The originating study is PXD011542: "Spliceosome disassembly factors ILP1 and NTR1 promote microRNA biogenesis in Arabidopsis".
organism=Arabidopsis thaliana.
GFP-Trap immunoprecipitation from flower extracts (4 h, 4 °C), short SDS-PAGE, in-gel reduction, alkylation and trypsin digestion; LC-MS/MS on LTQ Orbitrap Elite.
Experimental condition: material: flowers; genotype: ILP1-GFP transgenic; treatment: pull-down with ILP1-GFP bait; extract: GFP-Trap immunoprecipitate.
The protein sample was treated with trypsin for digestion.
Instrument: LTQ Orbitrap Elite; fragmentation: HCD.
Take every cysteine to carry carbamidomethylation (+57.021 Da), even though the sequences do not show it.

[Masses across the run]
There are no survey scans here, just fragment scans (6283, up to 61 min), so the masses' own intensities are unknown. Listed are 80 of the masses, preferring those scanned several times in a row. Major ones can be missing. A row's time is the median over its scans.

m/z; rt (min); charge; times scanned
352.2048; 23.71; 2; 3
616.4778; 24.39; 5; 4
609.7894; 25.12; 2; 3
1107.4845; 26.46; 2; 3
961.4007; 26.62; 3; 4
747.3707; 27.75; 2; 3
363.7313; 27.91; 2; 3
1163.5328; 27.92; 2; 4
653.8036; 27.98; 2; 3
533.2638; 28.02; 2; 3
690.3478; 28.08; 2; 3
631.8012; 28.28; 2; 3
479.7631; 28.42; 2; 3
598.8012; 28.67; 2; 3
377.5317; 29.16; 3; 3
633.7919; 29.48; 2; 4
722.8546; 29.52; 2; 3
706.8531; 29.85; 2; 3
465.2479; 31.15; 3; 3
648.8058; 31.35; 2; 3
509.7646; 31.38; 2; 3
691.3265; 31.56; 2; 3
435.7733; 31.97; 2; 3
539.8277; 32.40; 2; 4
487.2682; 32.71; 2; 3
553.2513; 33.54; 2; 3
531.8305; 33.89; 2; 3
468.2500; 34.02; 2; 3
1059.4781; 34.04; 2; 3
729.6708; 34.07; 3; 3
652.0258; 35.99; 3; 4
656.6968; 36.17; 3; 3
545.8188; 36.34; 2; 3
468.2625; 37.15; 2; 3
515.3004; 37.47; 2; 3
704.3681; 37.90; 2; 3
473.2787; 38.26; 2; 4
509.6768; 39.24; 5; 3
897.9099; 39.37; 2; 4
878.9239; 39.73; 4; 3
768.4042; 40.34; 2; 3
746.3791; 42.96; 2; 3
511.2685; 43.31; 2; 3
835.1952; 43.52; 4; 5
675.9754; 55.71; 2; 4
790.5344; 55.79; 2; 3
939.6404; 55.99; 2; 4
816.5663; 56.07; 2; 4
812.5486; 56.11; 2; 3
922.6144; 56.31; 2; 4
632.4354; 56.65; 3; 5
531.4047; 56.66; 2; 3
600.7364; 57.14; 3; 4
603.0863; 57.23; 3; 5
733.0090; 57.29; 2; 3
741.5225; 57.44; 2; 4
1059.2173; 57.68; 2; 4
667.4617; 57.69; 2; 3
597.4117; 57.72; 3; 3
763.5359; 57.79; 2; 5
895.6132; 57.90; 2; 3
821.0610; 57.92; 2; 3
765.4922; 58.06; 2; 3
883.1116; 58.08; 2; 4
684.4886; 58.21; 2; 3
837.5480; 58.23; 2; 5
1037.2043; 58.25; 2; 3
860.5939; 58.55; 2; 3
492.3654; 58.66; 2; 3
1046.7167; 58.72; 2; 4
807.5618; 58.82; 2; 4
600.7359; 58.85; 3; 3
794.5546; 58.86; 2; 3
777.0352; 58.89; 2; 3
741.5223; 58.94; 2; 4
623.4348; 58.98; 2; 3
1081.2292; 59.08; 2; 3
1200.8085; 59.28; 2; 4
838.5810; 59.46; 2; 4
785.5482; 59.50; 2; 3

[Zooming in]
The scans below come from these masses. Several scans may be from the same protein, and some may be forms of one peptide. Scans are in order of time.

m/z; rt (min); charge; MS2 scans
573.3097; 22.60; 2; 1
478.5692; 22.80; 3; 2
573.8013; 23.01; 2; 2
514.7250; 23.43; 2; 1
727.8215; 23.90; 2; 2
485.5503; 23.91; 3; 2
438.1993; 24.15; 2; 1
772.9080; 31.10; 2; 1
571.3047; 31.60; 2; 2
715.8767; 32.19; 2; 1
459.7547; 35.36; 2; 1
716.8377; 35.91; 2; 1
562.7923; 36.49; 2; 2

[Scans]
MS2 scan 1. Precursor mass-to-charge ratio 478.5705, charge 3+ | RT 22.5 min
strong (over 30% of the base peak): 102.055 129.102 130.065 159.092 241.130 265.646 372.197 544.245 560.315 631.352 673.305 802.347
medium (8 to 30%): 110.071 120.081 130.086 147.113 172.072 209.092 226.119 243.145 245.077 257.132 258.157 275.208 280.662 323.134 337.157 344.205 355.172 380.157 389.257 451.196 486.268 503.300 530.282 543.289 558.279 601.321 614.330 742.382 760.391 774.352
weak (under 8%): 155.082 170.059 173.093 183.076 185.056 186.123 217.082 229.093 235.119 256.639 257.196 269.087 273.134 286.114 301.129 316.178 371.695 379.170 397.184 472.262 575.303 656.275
Annotation: 673.305 b(5), 129.102 y(1)-H2O, 560.315 y(5), 159.092 imm. W, 372.197 b(3), 102.055 imm. E, 631.352 y(6), 241.130 b(2)-NH3, 802.347 b(6), 275.208 y(2), 558.279 b(4), 258.157 b(2), 147.113 y(1), 530.282 a(4), 243.145 int(NK), 130.086 y(1)-NH3, 774.352 a(6), 543.289 y(5)-NH3, 486.268 y(4)-NH3, 172.072 int(GN), 245.077 int(DE), 760.391 y(7), 337.157 b(5)++, 280.662 y(5)++, 344.205 a(3), 614.330 y(6)-NH3, 355.172 b(3)-NH3, 742.382 y(7)-H2O, 656.275 b(5)-NH3, 229.093 int(NN), 257.196 y(2)-H2O, 316.178 y(6)++, 371.695 y(7)-H2O++, 217.082 int(DE-CO), 301.129 int(NW), 273.134 int(NW-CO), 286.114 int(GNN)
Putative peptide: TRNWDEAGNNKK with an M+1 precursor, 99%
From: Endoribonuclease Dicer homolog 1 (DCL1, Q9SP32)

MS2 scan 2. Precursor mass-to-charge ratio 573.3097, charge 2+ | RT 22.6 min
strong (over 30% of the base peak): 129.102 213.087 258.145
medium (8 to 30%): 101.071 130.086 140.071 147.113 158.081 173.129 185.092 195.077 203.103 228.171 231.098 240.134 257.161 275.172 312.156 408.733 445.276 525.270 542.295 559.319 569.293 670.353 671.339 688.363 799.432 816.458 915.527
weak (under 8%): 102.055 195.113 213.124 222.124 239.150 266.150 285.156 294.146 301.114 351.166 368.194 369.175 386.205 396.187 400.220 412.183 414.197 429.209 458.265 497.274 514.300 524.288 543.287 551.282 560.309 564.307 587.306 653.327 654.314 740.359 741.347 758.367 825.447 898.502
Annotation: 129.102 y(1)-H2O, 258.145 y(2)-NH3, 213.087 b(2)-H2O, 147.113 y(1), 688.363 y(6), 816.458 y(7), 130.086 y(1)-NH3, 257.161 y(2)-H2O, 101.071 imm. Q, 203.103 a(2), 231.098 b(2), 542.295 y(5)-NH3, 275.172 y(2), 559.319 y(5), 445.276 y(4), 671.339 y(6)-NH3, 228.171 int(VK), 569.293 b(5)-H2O, 408.733 y(7)++, 799.432 y(7)-NH3, 915.527 y(8), 670.353 y(6)-H2O, 312.156 b(3)-H2O, 758.367 b(7), 102.055 a(1), 414.197 int(ENGL), 301.114 int(ENG), 285.156 int(NGL), 740.359 b(7)-H2O, 400.220 y(7)-NH3++, 429.209 int(KENG), 741.347 b(7)-NH3, 458.265 b(4), 564.307 parent-H2O++, 898.502 y(8)-NH3, 587.306 b(5)
Putative peptide: ETVKENGLQK, 99%
From: Endoribonuclease Dicer homolog 1 (DCL1, Q9SP32)

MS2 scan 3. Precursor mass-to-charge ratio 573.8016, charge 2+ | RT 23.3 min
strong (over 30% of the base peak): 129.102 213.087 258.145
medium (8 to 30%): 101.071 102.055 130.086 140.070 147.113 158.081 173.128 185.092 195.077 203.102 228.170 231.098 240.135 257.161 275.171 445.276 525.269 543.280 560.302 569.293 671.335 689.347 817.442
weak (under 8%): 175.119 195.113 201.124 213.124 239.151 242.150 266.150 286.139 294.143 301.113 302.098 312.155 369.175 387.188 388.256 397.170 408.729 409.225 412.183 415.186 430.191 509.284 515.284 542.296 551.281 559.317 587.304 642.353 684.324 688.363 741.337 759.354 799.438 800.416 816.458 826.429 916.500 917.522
Against scan 2, this peptide measures about 0.98 Da heavier. Recurring here: scan 2's b(2), b(5), y(1), y(2) and y(4). Shifted by that mass, divided by the ion's charge: scan 2's b(7) to 759.354, y(5) to 560.302, y(6) to 689.347, y(7) to 817.442, y(7)++ to 409.225.
Annotation: 129.102 y(1)-H2O, 258.145 y(2)-NH3, 213.087 b(2)-H2O, 130.086 y(1)-NH3, 147.113 y(1), 231.098 b(2), 257.161 y(2)-H2O, 203.102 a(2), 445.276 y(4), 560.302 y(5), 817.442 y(7), 543.280 y(5)-NH3, 689.347 y(6), 101.071 imm. Q, 275.171 y(2), 173.128 int(TV-CO), 102.055 a(1), 671.335 y(6)-H2O, 228.170 int(VK), 569.293 b(5)-H2O, 409.225 y(7)++, 312.155 b(3)-H2O, 800.416 y(7)-NH3, 430.191 int(KEN(deam)G), 302.098 int(EN(deam)G), 759.354 b(7), 741.337 b(7)-H2O, 286.139 int(N(deam)GL), 388.256 y(3), 509.284 y(9)++, 684.324 b(6)-H2O, 799.438 y(7)-H2O, 242.150 int(LQ), 201.124 int(TV), 587.304 b(5)
Putative peptide: ETVKEN(deam)GLQK, 99%
From: Endoribonuclease Dicer homolog 1 (DCL1, Q9SP32)

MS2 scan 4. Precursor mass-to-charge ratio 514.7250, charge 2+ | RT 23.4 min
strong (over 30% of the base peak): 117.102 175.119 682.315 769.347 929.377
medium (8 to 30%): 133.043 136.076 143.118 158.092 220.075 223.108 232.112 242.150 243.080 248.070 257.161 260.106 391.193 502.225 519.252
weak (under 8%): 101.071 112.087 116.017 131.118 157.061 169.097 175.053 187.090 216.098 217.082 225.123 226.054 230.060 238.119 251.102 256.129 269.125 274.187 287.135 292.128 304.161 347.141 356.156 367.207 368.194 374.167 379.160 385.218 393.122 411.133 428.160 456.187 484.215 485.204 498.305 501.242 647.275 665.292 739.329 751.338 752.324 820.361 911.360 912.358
Annotation: 769.347 y(6), 929.377 y(7), 175.119 y(1), 682.315 y(5), 519.252 y(4), 391.193 y(3), 133.043 imm. C(cam), 232.112 a(2), 260.106 b(2), 502.225 y(4)-NH3, 136.076 imm. Y, 220.075 int(CS-CO), 223.108 int(SY-CO), 158.092 y(1)-NH3, 248.070 int(CS), 374.167 y(3)-NH3, 101.071 imm. Q, 379.160 int(SYQ), 393.122 int(CSY-H2O), 912.358 y(7)-NH3, 751.338 y(6)-H2O, 251.102 int(SY), 501.242 y(4)-H2O, 752.324 y(6)-NH3, 287.135 y(2)-NH3, 304.161 y(2), 911.360 y(7)-H2O, 292.128 int(YQ), 217.082 int(SE), 230.060 int(CS-H2O), 411.133 int(CSY), 112.087 imm. R-NH3, 456.187 y(7)-H2O++, 347.141 b(3), 216.098 int(QS), 665.292 y(5)-NH3
Putative peptide: VCSYQSER, 99%
From: Endoribonuclease Dicer homolog 1 (DCL1, Q9SP32)

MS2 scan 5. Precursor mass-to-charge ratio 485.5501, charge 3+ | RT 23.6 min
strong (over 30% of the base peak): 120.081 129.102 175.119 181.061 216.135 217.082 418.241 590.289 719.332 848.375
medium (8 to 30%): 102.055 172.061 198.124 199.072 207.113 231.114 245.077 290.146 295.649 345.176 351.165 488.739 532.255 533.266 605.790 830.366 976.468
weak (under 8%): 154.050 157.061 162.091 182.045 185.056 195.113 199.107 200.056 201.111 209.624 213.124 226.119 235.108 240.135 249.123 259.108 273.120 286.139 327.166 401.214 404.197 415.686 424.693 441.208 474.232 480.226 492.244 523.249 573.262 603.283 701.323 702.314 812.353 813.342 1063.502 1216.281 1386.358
Annotation: 217.082 a(2), 120.081 imm. F, 848.375 y(7), 175.119 y(1), 418.241 y(3), 590.289 y(5), 719.332 y(6), 216.135 int(SK), 245.077 b(2), 532.255 y(9)++, 488.739 y(8)++, 102.055 imm. E, 830.366 y(7)-H2O, 290.146 y(2), 533.266 y(4), 207.113 int(FS-CO), 605.790 y(10)++, 976.468 y(8), 295.649 y(5)++, 198.124 int(SK-H2O), 345.176 int(SKE), 351.165 y(6)-H2O++, 415.686 y(7)-H2O++, 701.323 y(6)-H2O, 523.249 y(9)-H2O++, 492.244 int(EFSK), 480.226 y(8)-NH3++, 1063.502 y(9), 201.111 y(3)-NH3++, 235.108 int(FS), 327.166 int(SKE-H2O), 424.693 y(7)++, 573.262 y(5)-NH3, 209.624 y(3)++, 273.120 y(2)-NH3, 401.214 y(3)-NH3, 404.197 y(10)+++
Putative peptide: DEFSKEEGDKDR, 99%
From: Endoribonuclease Dicer homolog 1 (DCL1, Q9SP32)

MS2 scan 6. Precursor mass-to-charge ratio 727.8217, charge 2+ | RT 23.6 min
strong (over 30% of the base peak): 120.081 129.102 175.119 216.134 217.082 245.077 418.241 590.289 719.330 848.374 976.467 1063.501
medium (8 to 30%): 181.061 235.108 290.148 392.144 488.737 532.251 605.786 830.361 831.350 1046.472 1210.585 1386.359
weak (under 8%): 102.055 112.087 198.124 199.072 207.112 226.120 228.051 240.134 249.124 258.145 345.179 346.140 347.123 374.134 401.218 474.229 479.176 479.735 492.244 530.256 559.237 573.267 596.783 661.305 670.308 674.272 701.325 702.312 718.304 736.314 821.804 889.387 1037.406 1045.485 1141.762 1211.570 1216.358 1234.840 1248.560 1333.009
The same neutral mass as scan 5, in a different charge state and at about the same time. Recurring here: that scan's y(5), y(6), y(7), y(8), y(8)++, y(9), y(9)++ and y(10)++.
Annotation: 245.077 b(2), 848.374 y(7), 120.081 imm. F, 175.119 y(1), 418.241 y(3), 217.082 a(2), 719.330 y(6), 1063.501 y(9), 216.134 int(SK), 590.289 y(5), 976.467 y(8), 532.251 y(9)++, 392.144 b(3), 488.737 y(8)++, 830.361 y(7)-H2O, 235.108 int(FS), 605.786 y(10)++, 831.350 y(7)-NH3, 1046.472 y(9)-NH3, 290.148 y(2), 207.112 int(FS-CO), 198.124 int(SK-H2O), 479.176 b(4), 701.325 y(6)-H2O, 1045.485 y(9)-H2O, 702.312 y(6)-NH3, 345.179 int(SKE), 670.308 y(11)++, 736.314 b(6), 112.087 imm. R-NH3, 573.267 y(5)-NH3, 661.305 y(11)-H2O++, 374.134 b(3)-H2O, 240.134 int(KE-H2O), 596.783 y(10)-H2O++, 492.244 int(EFSK), 401.218 y(3)-NH3, 1037.406 b(9), 479.735 y(8)-H2O++, 102.055 imm. E, 718.304 b(6)-H2O, 258.145 int(KE)
Putative peptide: DEFSKEEGDKDR, 99%
From: Endoribonuclease Dicer homolog 1 (DCL1, Q9SP32)

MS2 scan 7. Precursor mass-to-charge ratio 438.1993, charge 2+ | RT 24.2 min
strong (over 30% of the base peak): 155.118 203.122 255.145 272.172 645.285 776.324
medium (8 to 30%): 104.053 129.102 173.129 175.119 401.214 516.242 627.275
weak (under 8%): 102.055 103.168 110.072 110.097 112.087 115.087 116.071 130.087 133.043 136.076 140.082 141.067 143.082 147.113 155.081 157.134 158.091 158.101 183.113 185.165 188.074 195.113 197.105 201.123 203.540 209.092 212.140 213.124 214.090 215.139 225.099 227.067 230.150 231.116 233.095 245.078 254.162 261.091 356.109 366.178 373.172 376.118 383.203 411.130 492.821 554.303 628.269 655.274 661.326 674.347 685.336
Annotation: 272.172 y(2), 203.122 a(2), 645.285 y(5), 255.145 y(2)-NH3, 776.324 y(6), 401.214 y(3), 175.119 y(1), 516.242 y(4), 104.053 imm. M, 627.275 y(5)-H2O, 231.116 b(2), 383.203 y(3)-H2O, 102.055 imm. E, 233.095 int(ME-CO), 158.091 y(1)-NH3, 376.118 int(MED), 261.091 int(ME), 245.078 int(ED), 112.087 imm. R-NH3, 227.067 int(ED-H2O), 254.162 y(2)-H2O
Putative peptide: VMEDEPR, 99%
From: Endoribonuclease Dicer homolog 1 (DCL1, Q9SP32)

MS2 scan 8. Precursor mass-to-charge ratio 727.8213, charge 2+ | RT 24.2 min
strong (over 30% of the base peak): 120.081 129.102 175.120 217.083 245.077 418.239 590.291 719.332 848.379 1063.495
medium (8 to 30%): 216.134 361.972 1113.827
The same neutral mass as scan 5, in a different charge state. Shared peaks include that scan's b(2), y(1), y(3), y(5), y(6), y(7) and y(9).
Annotation: 245.077 b(2), 848.379 y(7), 175.120 y(1), 1063.495 y(9), 120.081 imm. F, 217.083 a(2), 590.291 y(5), 719.332 y(6), 418.239 y(3), 216.134 int(SK)
Putative peptide: DEFSKEEGDKDR, 99%
From: Endoribonuclease Dicer homolog 1 (DCL1, Q9SP32)

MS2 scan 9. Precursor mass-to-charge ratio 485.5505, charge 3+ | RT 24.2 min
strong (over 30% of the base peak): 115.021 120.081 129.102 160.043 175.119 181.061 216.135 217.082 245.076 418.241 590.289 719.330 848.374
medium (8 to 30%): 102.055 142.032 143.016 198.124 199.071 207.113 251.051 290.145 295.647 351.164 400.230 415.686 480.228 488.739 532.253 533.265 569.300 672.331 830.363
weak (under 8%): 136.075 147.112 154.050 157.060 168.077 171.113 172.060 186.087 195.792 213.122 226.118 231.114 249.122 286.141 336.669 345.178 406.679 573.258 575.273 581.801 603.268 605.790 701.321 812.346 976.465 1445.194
Same neutral mass as scan 6, in a different charge state. Shared peaks include scan 6's y(3), y(5), y(6), y(7), y(8), y(8)++, y(9)++ and y(10)++.
Annotation: 120.081 imm. F, 217.082 a(2), 848.374 y(7), 175.119 y(1), 719.330 y(6), 418.241 y(3), 216.135 int(SK), 590.289 y(5), 245.076 b(2), 488.739 y(8)++, 102.055 imm. E, 532.253 y(9)++, 290.145 y(2), 830.363 y(7)-H2O, 415.686 y(7)-H2O++, 351.164 y(6)-H2O++, 198.124 int(SK-H2O), 533.265 y(4), 295.647 y(5)++, 400.230 y(3)-H2O, 480.228 y(8)-NH3++, 976.465 y(8), 605.790 y(10)++, 573.258 y(5)-NH3, 701.321 y(6)-H2O, 345.178 int(SKE)
Putative peptide: DEFSKEEGDKDR, 99%
From: Endoribonuclease Dicer homolog 1 (DCL1, Q9SP32)

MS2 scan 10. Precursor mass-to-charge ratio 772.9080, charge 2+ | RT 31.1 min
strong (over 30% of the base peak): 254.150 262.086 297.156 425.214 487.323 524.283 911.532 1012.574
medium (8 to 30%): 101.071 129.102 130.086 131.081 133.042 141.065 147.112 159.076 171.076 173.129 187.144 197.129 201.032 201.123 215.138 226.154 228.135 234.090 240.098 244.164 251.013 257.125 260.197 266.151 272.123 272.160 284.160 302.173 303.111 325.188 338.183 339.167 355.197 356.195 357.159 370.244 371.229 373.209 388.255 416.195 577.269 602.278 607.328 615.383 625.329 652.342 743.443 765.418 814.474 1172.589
Annotation: 911.532 y(8), 425.214 int(PAQQ), 254.150 b(3)-H2O, 524.283 int(PAQQV), 297.156 int(PAQ), 262.086 int(TC), 487.323 y(4), 1012.574 y(9), 215.138 int(LT), 147.112 y(1), 388.255 y(3), 373.209 b(4), 371.229 y(3)-NH3, 355.197 b(4)-H2O, 133.042 imm. C(cam), 743.443 y(6), 234.090 int(TC-CO), 228.135 int(QV), 356.195 int(QQV), 159.076 b(2), 652.342 int(PAQQVQ), 130.086 y(1)-NH3, 615.383 y(5), 129.102 y(1)-H2O, 101.071 imm. Q, 370.244 y(3)-H2O, 260.197 y(2), 814.474 y(7), 1172.589 y(10), 197.129 int(LT-H2O), 302.173 int(SLT), 131.081 a(2), 173.129 int(SL-CO), 272.160 b(3), 257.125 int(QQ), 284.160 int(SLT-H2O), 187.144 int(LT-CO), 141.065 b(2)-H2O, 201.123 int(SL), 244.164 a(3)
Putative peptide: ASLTCTPAQQVQIK, 99%
From: hypothetical protein (AT9943_LOCUS12349, A0A7G2ETK8)

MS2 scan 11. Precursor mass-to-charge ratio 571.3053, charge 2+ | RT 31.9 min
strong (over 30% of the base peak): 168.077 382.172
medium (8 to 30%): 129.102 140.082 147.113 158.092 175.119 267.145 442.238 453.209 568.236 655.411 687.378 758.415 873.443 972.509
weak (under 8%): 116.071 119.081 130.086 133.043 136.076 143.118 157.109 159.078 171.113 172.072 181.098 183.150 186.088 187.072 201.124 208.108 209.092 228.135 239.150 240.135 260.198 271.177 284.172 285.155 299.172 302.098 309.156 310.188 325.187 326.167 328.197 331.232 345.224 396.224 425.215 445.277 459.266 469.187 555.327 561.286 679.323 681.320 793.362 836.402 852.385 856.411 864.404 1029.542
Annotation: 655.411 y(6), 147.113 y(1), 129.102 y(1)-H2O, 793.362 b(7)-H2O, 209.092 b(2)-NH3, 130.086 y(1)-NH3, 133.043 imm. C(cam), 864.404 b(8)-H2O, 445.277 y(4), 208.108 b(2)-H2O, 469.187 b(4)-H2O, 260.198 y(2), 299.172 a(3), 331.232 y(3), 679.323 b(6)-H2O, 309.156 b(3)-H2O
Putative peptide: QPTCPINALK, 90%
From: Hydrophobic seed protein domain-containing protein (C24_LOCUS5120, A0A5S9WRI7)

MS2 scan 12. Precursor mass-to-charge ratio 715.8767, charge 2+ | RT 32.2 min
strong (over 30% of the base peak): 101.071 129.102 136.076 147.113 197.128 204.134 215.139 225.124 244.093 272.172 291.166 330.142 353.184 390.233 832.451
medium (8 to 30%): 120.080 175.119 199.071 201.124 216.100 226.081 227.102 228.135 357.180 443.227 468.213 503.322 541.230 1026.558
Annotation: 215.139 a(2), 101.071 imm. Q, 291.166 y(3), 390.233 y(4), 244.093 int(QD), 204.134 y(2), 330.142 int(NSQ), 353.184 b(3)-H2O, 832.451 y(8), 129.102 y(1)-H2O, 147.113 y(1), 225.124 b(2)-H2O, 503.322 y(5), 216.100 int(SQ), 443.227 int(INSQ), 228.135 int(IN), 468.213 b(4)-H2O
Putative peptide: ELQDINSQIVSGK, 99%
From: DUF1216 domain-containing protein (At3g28790, A0A654FGT3)

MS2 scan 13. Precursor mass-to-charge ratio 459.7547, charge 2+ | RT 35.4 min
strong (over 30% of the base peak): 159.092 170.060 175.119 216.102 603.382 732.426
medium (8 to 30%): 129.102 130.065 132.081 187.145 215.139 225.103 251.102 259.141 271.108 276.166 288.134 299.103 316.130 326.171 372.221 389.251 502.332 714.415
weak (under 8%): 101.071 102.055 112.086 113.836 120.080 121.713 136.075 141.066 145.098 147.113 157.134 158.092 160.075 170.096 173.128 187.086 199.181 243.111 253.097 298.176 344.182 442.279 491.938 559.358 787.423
Annotation: 159.092 imm. W, 603.382 y(5), 732.426 y(6), 175.119 y(1), 259.141 y(2)-NH3, 215.139 int(TI), 502.332 y(4), 389.251 y(3), 187.145 int(TI-CO), 714.415 y(6)-H2O, 372.221 y(3)-NH3, 288.134 a(2), 326.171 int(ETI-H2O), 276.166 y(2), 316.130 b(2), 344.182 int(ETI), 158.092 y(1)-NH3, 102.055 imm. E, 112.086 imm. R-NH3
Putative peptide: WETIITR, 99%
From: hypothetical protein (AT9943_LOCUS12349, A0A7G2ETK8)

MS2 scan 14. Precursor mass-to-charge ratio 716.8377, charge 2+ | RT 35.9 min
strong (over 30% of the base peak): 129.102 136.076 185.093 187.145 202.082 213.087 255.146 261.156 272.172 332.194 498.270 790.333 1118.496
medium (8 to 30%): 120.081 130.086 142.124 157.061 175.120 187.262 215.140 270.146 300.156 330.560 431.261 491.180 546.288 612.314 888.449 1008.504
Annotation: 202.082 b(2), 272.172 y(2), 136.076 imm. Y, 255.146 y(2)-NH3, 1118.496 y(9), 498.270 y(4), 612.314 y(5), 175.120 y(1), 888.449 y(7)
Putative peptide: SNIDDYLNPEPR, 99%
From: GPN-loop GTPase 3 (C24_LOCUS17771, A0A5S9XS00)

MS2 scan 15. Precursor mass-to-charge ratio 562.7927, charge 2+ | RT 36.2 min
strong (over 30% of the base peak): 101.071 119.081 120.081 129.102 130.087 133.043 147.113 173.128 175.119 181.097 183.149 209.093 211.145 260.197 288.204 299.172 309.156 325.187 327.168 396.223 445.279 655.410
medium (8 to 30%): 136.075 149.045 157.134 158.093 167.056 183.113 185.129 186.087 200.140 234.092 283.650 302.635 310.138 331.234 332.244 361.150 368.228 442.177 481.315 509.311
Compared with scan 11, this peptide measures about 17.03 Da lighter. The peaks in common include that scan's y(1), y(2), y(3), y(4) and y(6).
Annotation: 396.223 int(PINA), 655.410 y(6), 209.093 b(2), 133.043 imm. C(cam), 147.113 y(1), 445.279 y(4), 181.097 a(2), 325.187 int(PIN), 260.197 y(2), 129.102 y(1)-H2O, 299.172 int(INA), 130.087 y(1)-NH3, 101.071 imm. Q, 331.234 y(3), 509.311 int(PINAL), 310.138 b(3)
Putative peptide: (pyro)-QPTCPINALK, 99%
From: Hydrophobic seed protein domain-containing protein (C24_LOCUS5120, A0A5S9WRI7)

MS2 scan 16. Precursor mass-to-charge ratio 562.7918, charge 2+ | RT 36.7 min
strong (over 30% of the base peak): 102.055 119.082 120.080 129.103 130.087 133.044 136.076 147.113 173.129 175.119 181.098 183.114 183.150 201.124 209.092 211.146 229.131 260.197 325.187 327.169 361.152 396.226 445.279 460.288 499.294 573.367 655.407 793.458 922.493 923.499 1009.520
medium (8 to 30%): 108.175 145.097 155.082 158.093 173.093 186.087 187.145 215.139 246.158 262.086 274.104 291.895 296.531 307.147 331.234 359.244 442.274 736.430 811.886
Same precursor as scan 15. The peaks in common include that scan's b(2), y(1), y(2), y(3), y(4) and y(6).
Annotation: 655.407 y(6), 209.092 b(2), 181.098 a(2), 445.279 y(4), 133.044 imm. C(cam), 147.113 y(1), 129.103 y(1)-H2O, 260.197 y(2), 130.087 y(1)-NH3, 331.234 y(3)
Putative peptide: (pyro)-QPTCPINALK, 99%
From: Hydrophobic seed protein domain-containing protein (C24_LOCUS5120, A0A5S9WRI7)

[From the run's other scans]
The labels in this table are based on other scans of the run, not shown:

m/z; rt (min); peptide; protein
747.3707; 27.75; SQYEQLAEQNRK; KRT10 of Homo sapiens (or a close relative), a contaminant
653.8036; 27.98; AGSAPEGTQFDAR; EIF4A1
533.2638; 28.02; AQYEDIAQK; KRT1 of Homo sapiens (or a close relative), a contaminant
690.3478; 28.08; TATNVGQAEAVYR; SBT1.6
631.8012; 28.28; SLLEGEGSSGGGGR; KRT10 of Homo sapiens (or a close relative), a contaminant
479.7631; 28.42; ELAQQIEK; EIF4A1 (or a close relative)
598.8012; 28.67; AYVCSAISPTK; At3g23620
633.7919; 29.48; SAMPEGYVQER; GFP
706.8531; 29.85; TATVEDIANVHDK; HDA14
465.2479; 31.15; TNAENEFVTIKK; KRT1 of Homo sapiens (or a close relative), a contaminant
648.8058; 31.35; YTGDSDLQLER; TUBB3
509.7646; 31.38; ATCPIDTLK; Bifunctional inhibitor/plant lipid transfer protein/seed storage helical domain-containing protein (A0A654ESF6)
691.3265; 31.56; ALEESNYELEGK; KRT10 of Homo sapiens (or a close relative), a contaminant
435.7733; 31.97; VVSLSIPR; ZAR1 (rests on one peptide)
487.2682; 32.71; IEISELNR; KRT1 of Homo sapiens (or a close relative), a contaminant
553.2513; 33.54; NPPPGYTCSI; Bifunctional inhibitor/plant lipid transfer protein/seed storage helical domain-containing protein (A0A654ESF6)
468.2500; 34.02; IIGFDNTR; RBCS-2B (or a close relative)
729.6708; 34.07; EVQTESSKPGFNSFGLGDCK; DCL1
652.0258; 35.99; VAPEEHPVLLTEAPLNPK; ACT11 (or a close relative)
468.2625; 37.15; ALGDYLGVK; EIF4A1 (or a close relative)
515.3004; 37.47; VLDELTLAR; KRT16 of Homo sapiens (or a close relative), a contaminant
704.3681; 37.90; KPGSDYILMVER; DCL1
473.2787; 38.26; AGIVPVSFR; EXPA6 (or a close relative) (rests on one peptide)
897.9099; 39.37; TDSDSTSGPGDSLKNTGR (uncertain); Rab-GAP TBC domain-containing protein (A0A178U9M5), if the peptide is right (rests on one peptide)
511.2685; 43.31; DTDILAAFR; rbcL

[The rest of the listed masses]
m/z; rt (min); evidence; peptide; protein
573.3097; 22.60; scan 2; ETVKENGLQK; DCL1
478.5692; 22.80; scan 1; TRNWDEAGNNKK with an M+1 precursor; DCL1
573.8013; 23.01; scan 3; ETVKEN(deam)GLQK; DCL1
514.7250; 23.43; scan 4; VCSYQSER; DCL1
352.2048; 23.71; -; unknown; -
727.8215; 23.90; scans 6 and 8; DEFSKEEGDKDR; DCL1
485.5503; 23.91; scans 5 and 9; DEFSKEEGDKDR; DCL1
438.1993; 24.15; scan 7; VMEDEPR; DCL1
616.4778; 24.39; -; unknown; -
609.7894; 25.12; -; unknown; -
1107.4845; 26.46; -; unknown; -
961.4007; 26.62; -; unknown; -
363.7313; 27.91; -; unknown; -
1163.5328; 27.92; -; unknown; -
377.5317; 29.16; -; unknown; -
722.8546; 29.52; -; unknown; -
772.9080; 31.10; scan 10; ASLTCTPAQQVQIK; hypothetical protein (A0A7G2ETK8)
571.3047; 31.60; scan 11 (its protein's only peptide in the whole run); QPTCPINALK; Hydrophobic seed protein domain-containing protein (A0A5S9WRI7) (rests on one peptide)
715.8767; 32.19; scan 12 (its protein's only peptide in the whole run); ELQDINSQIVSGK; DUF1216 domain-containing protein (A0A654FGT3) (rests on one peptide)
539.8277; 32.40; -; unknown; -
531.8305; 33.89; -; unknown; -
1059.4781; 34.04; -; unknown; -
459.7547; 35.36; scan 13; WETIITR; hypothetical protein (A0A7G2ETK8)
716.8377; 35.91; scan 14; SNIDDYLNPEPR; GPN-loop GTPase 3 (A0A5S9XS00)
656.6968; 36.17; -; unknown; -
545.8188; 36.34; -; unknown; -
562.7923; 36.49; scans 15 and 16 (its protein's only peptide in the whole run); (pyro)-QPTCPINALK; Hydrophobic seed protein domain-containing protein (A0A5S9WRI7) (rests on one peptide)
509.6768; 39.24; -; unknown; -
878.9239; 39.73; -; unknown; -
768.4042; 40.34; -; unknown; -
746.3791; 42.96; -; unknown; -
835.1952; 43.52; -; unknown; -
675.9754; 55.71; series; probably an ethoxylated polymer, in a series 44.026 Da apart in neutral mass; -
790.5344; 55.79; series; probably an ethoxylated polymer, in a series 44.026 Da apart in neutral mass; -
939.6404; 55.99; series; probably an ethoxylated polymer, in a series 44.026 Da apart in neutral mass; -
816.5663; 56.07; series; probably an ethoxylated polymer, in a series 44.026 Da apart in neutral mass; -
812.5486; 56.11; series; probably an ethoxylated polymer, in a series 44.026 Da apart in neutral mass; -
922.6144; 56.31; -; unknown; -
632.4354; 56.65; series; probably an ethoxylated polymer, in a series 44.026 Da apart in neutral mass; -
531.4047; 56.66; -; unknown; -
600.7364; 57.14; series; probably an ethoxylated polymer, in a series 44.026 Da apart in neutral mass; -
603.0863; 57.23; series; probably an ethoxylated polymer, in a series 44.026 Da apart in neutral mass; -
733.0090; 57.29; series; probably an ethoxylated polymer, in a series 44.026 Da apart in neutral mass; -
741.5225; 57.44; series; probably an ethoxylated polymer, in a series 44.026 Da apart in neutral mass; -
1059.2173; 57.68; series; probably an ethoxylated polymer, in a series 44.026 Da apart in neutral mass; -
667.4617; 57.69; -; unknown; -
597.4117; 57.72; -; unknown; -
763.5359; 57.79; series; probably an ethoxylated polymer, in a series 44.026 Da apart in neutral mass; -
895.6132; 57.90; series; probably an ethoxylated polymer, in a series 44.026 Da apart in neutral mass; -
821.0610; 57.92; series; probably an ethoxylated polymer, in a series 44.026 Da apart in neutral mass; -
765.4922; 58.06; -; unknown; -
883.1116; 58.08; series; probably an ethoxylated polymer, in a series 44.026 Da apart in neutral mass; -
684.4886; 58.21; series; probably an ethoxylated polymer, in a series 44.026 Da apart in neutral mass; -
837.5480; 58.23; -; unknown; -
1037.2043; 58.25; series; probably an ethoxylated polymer, in a series 44.026 Da apart in neutral mass; -
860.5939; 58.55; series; probably an ethoxylated polymer, in a series 44.026 Da apart in neutral mass; -
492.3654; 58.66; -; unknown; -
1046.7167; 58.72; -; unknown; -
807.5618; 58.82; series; probably an ethoxylated polymer, in a series 44.026 Da apart in neutral mass; -
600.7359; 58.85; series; probably an ethoxylated polymer, in a series 44.026 Da apart in neutral mass; -
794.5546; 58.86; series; probably an ethoxylated polymer, in a series 44.026 Da apart in neutral mass; -
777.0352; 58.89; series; probably an ethoxylated polymer, in a series 44.026 Da apart in neutral mass; -
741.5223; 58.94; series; probably an ethoxylated polymer, in a series 44.026 Da apart in neutral mass; -
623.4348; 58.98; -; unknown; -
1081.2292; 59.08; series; probably an ethoxylated polymer, in a series 44.026 Da apart in neutral mass; -
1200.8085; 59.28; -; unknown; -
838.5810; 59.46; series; probably an ethoxylated polymer, in a series 44.026 Da apart in neutral mass; -
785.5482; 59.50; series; probably an ethoxylated polymer, in a series 44.026 Da apart in neutral mass; -

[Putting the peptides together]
- Scans 1, 2, 3, 4, 5, 6, 7, 8 and 9: 5 peptides of Endoribonuclease Dicer homolog 1 (DCL1, Q9SP32). These scans cover residues 2-8, 98-107, 113-124, 129-136 and 160-171 of its 1909 residues.
- Scans 10 and 13: 2 peptides of hypothetical protein (AT9943_LOCUS12349, A0A7G2ETK8). These scans cover residues 173-179 and 314-327 of its 724 residues.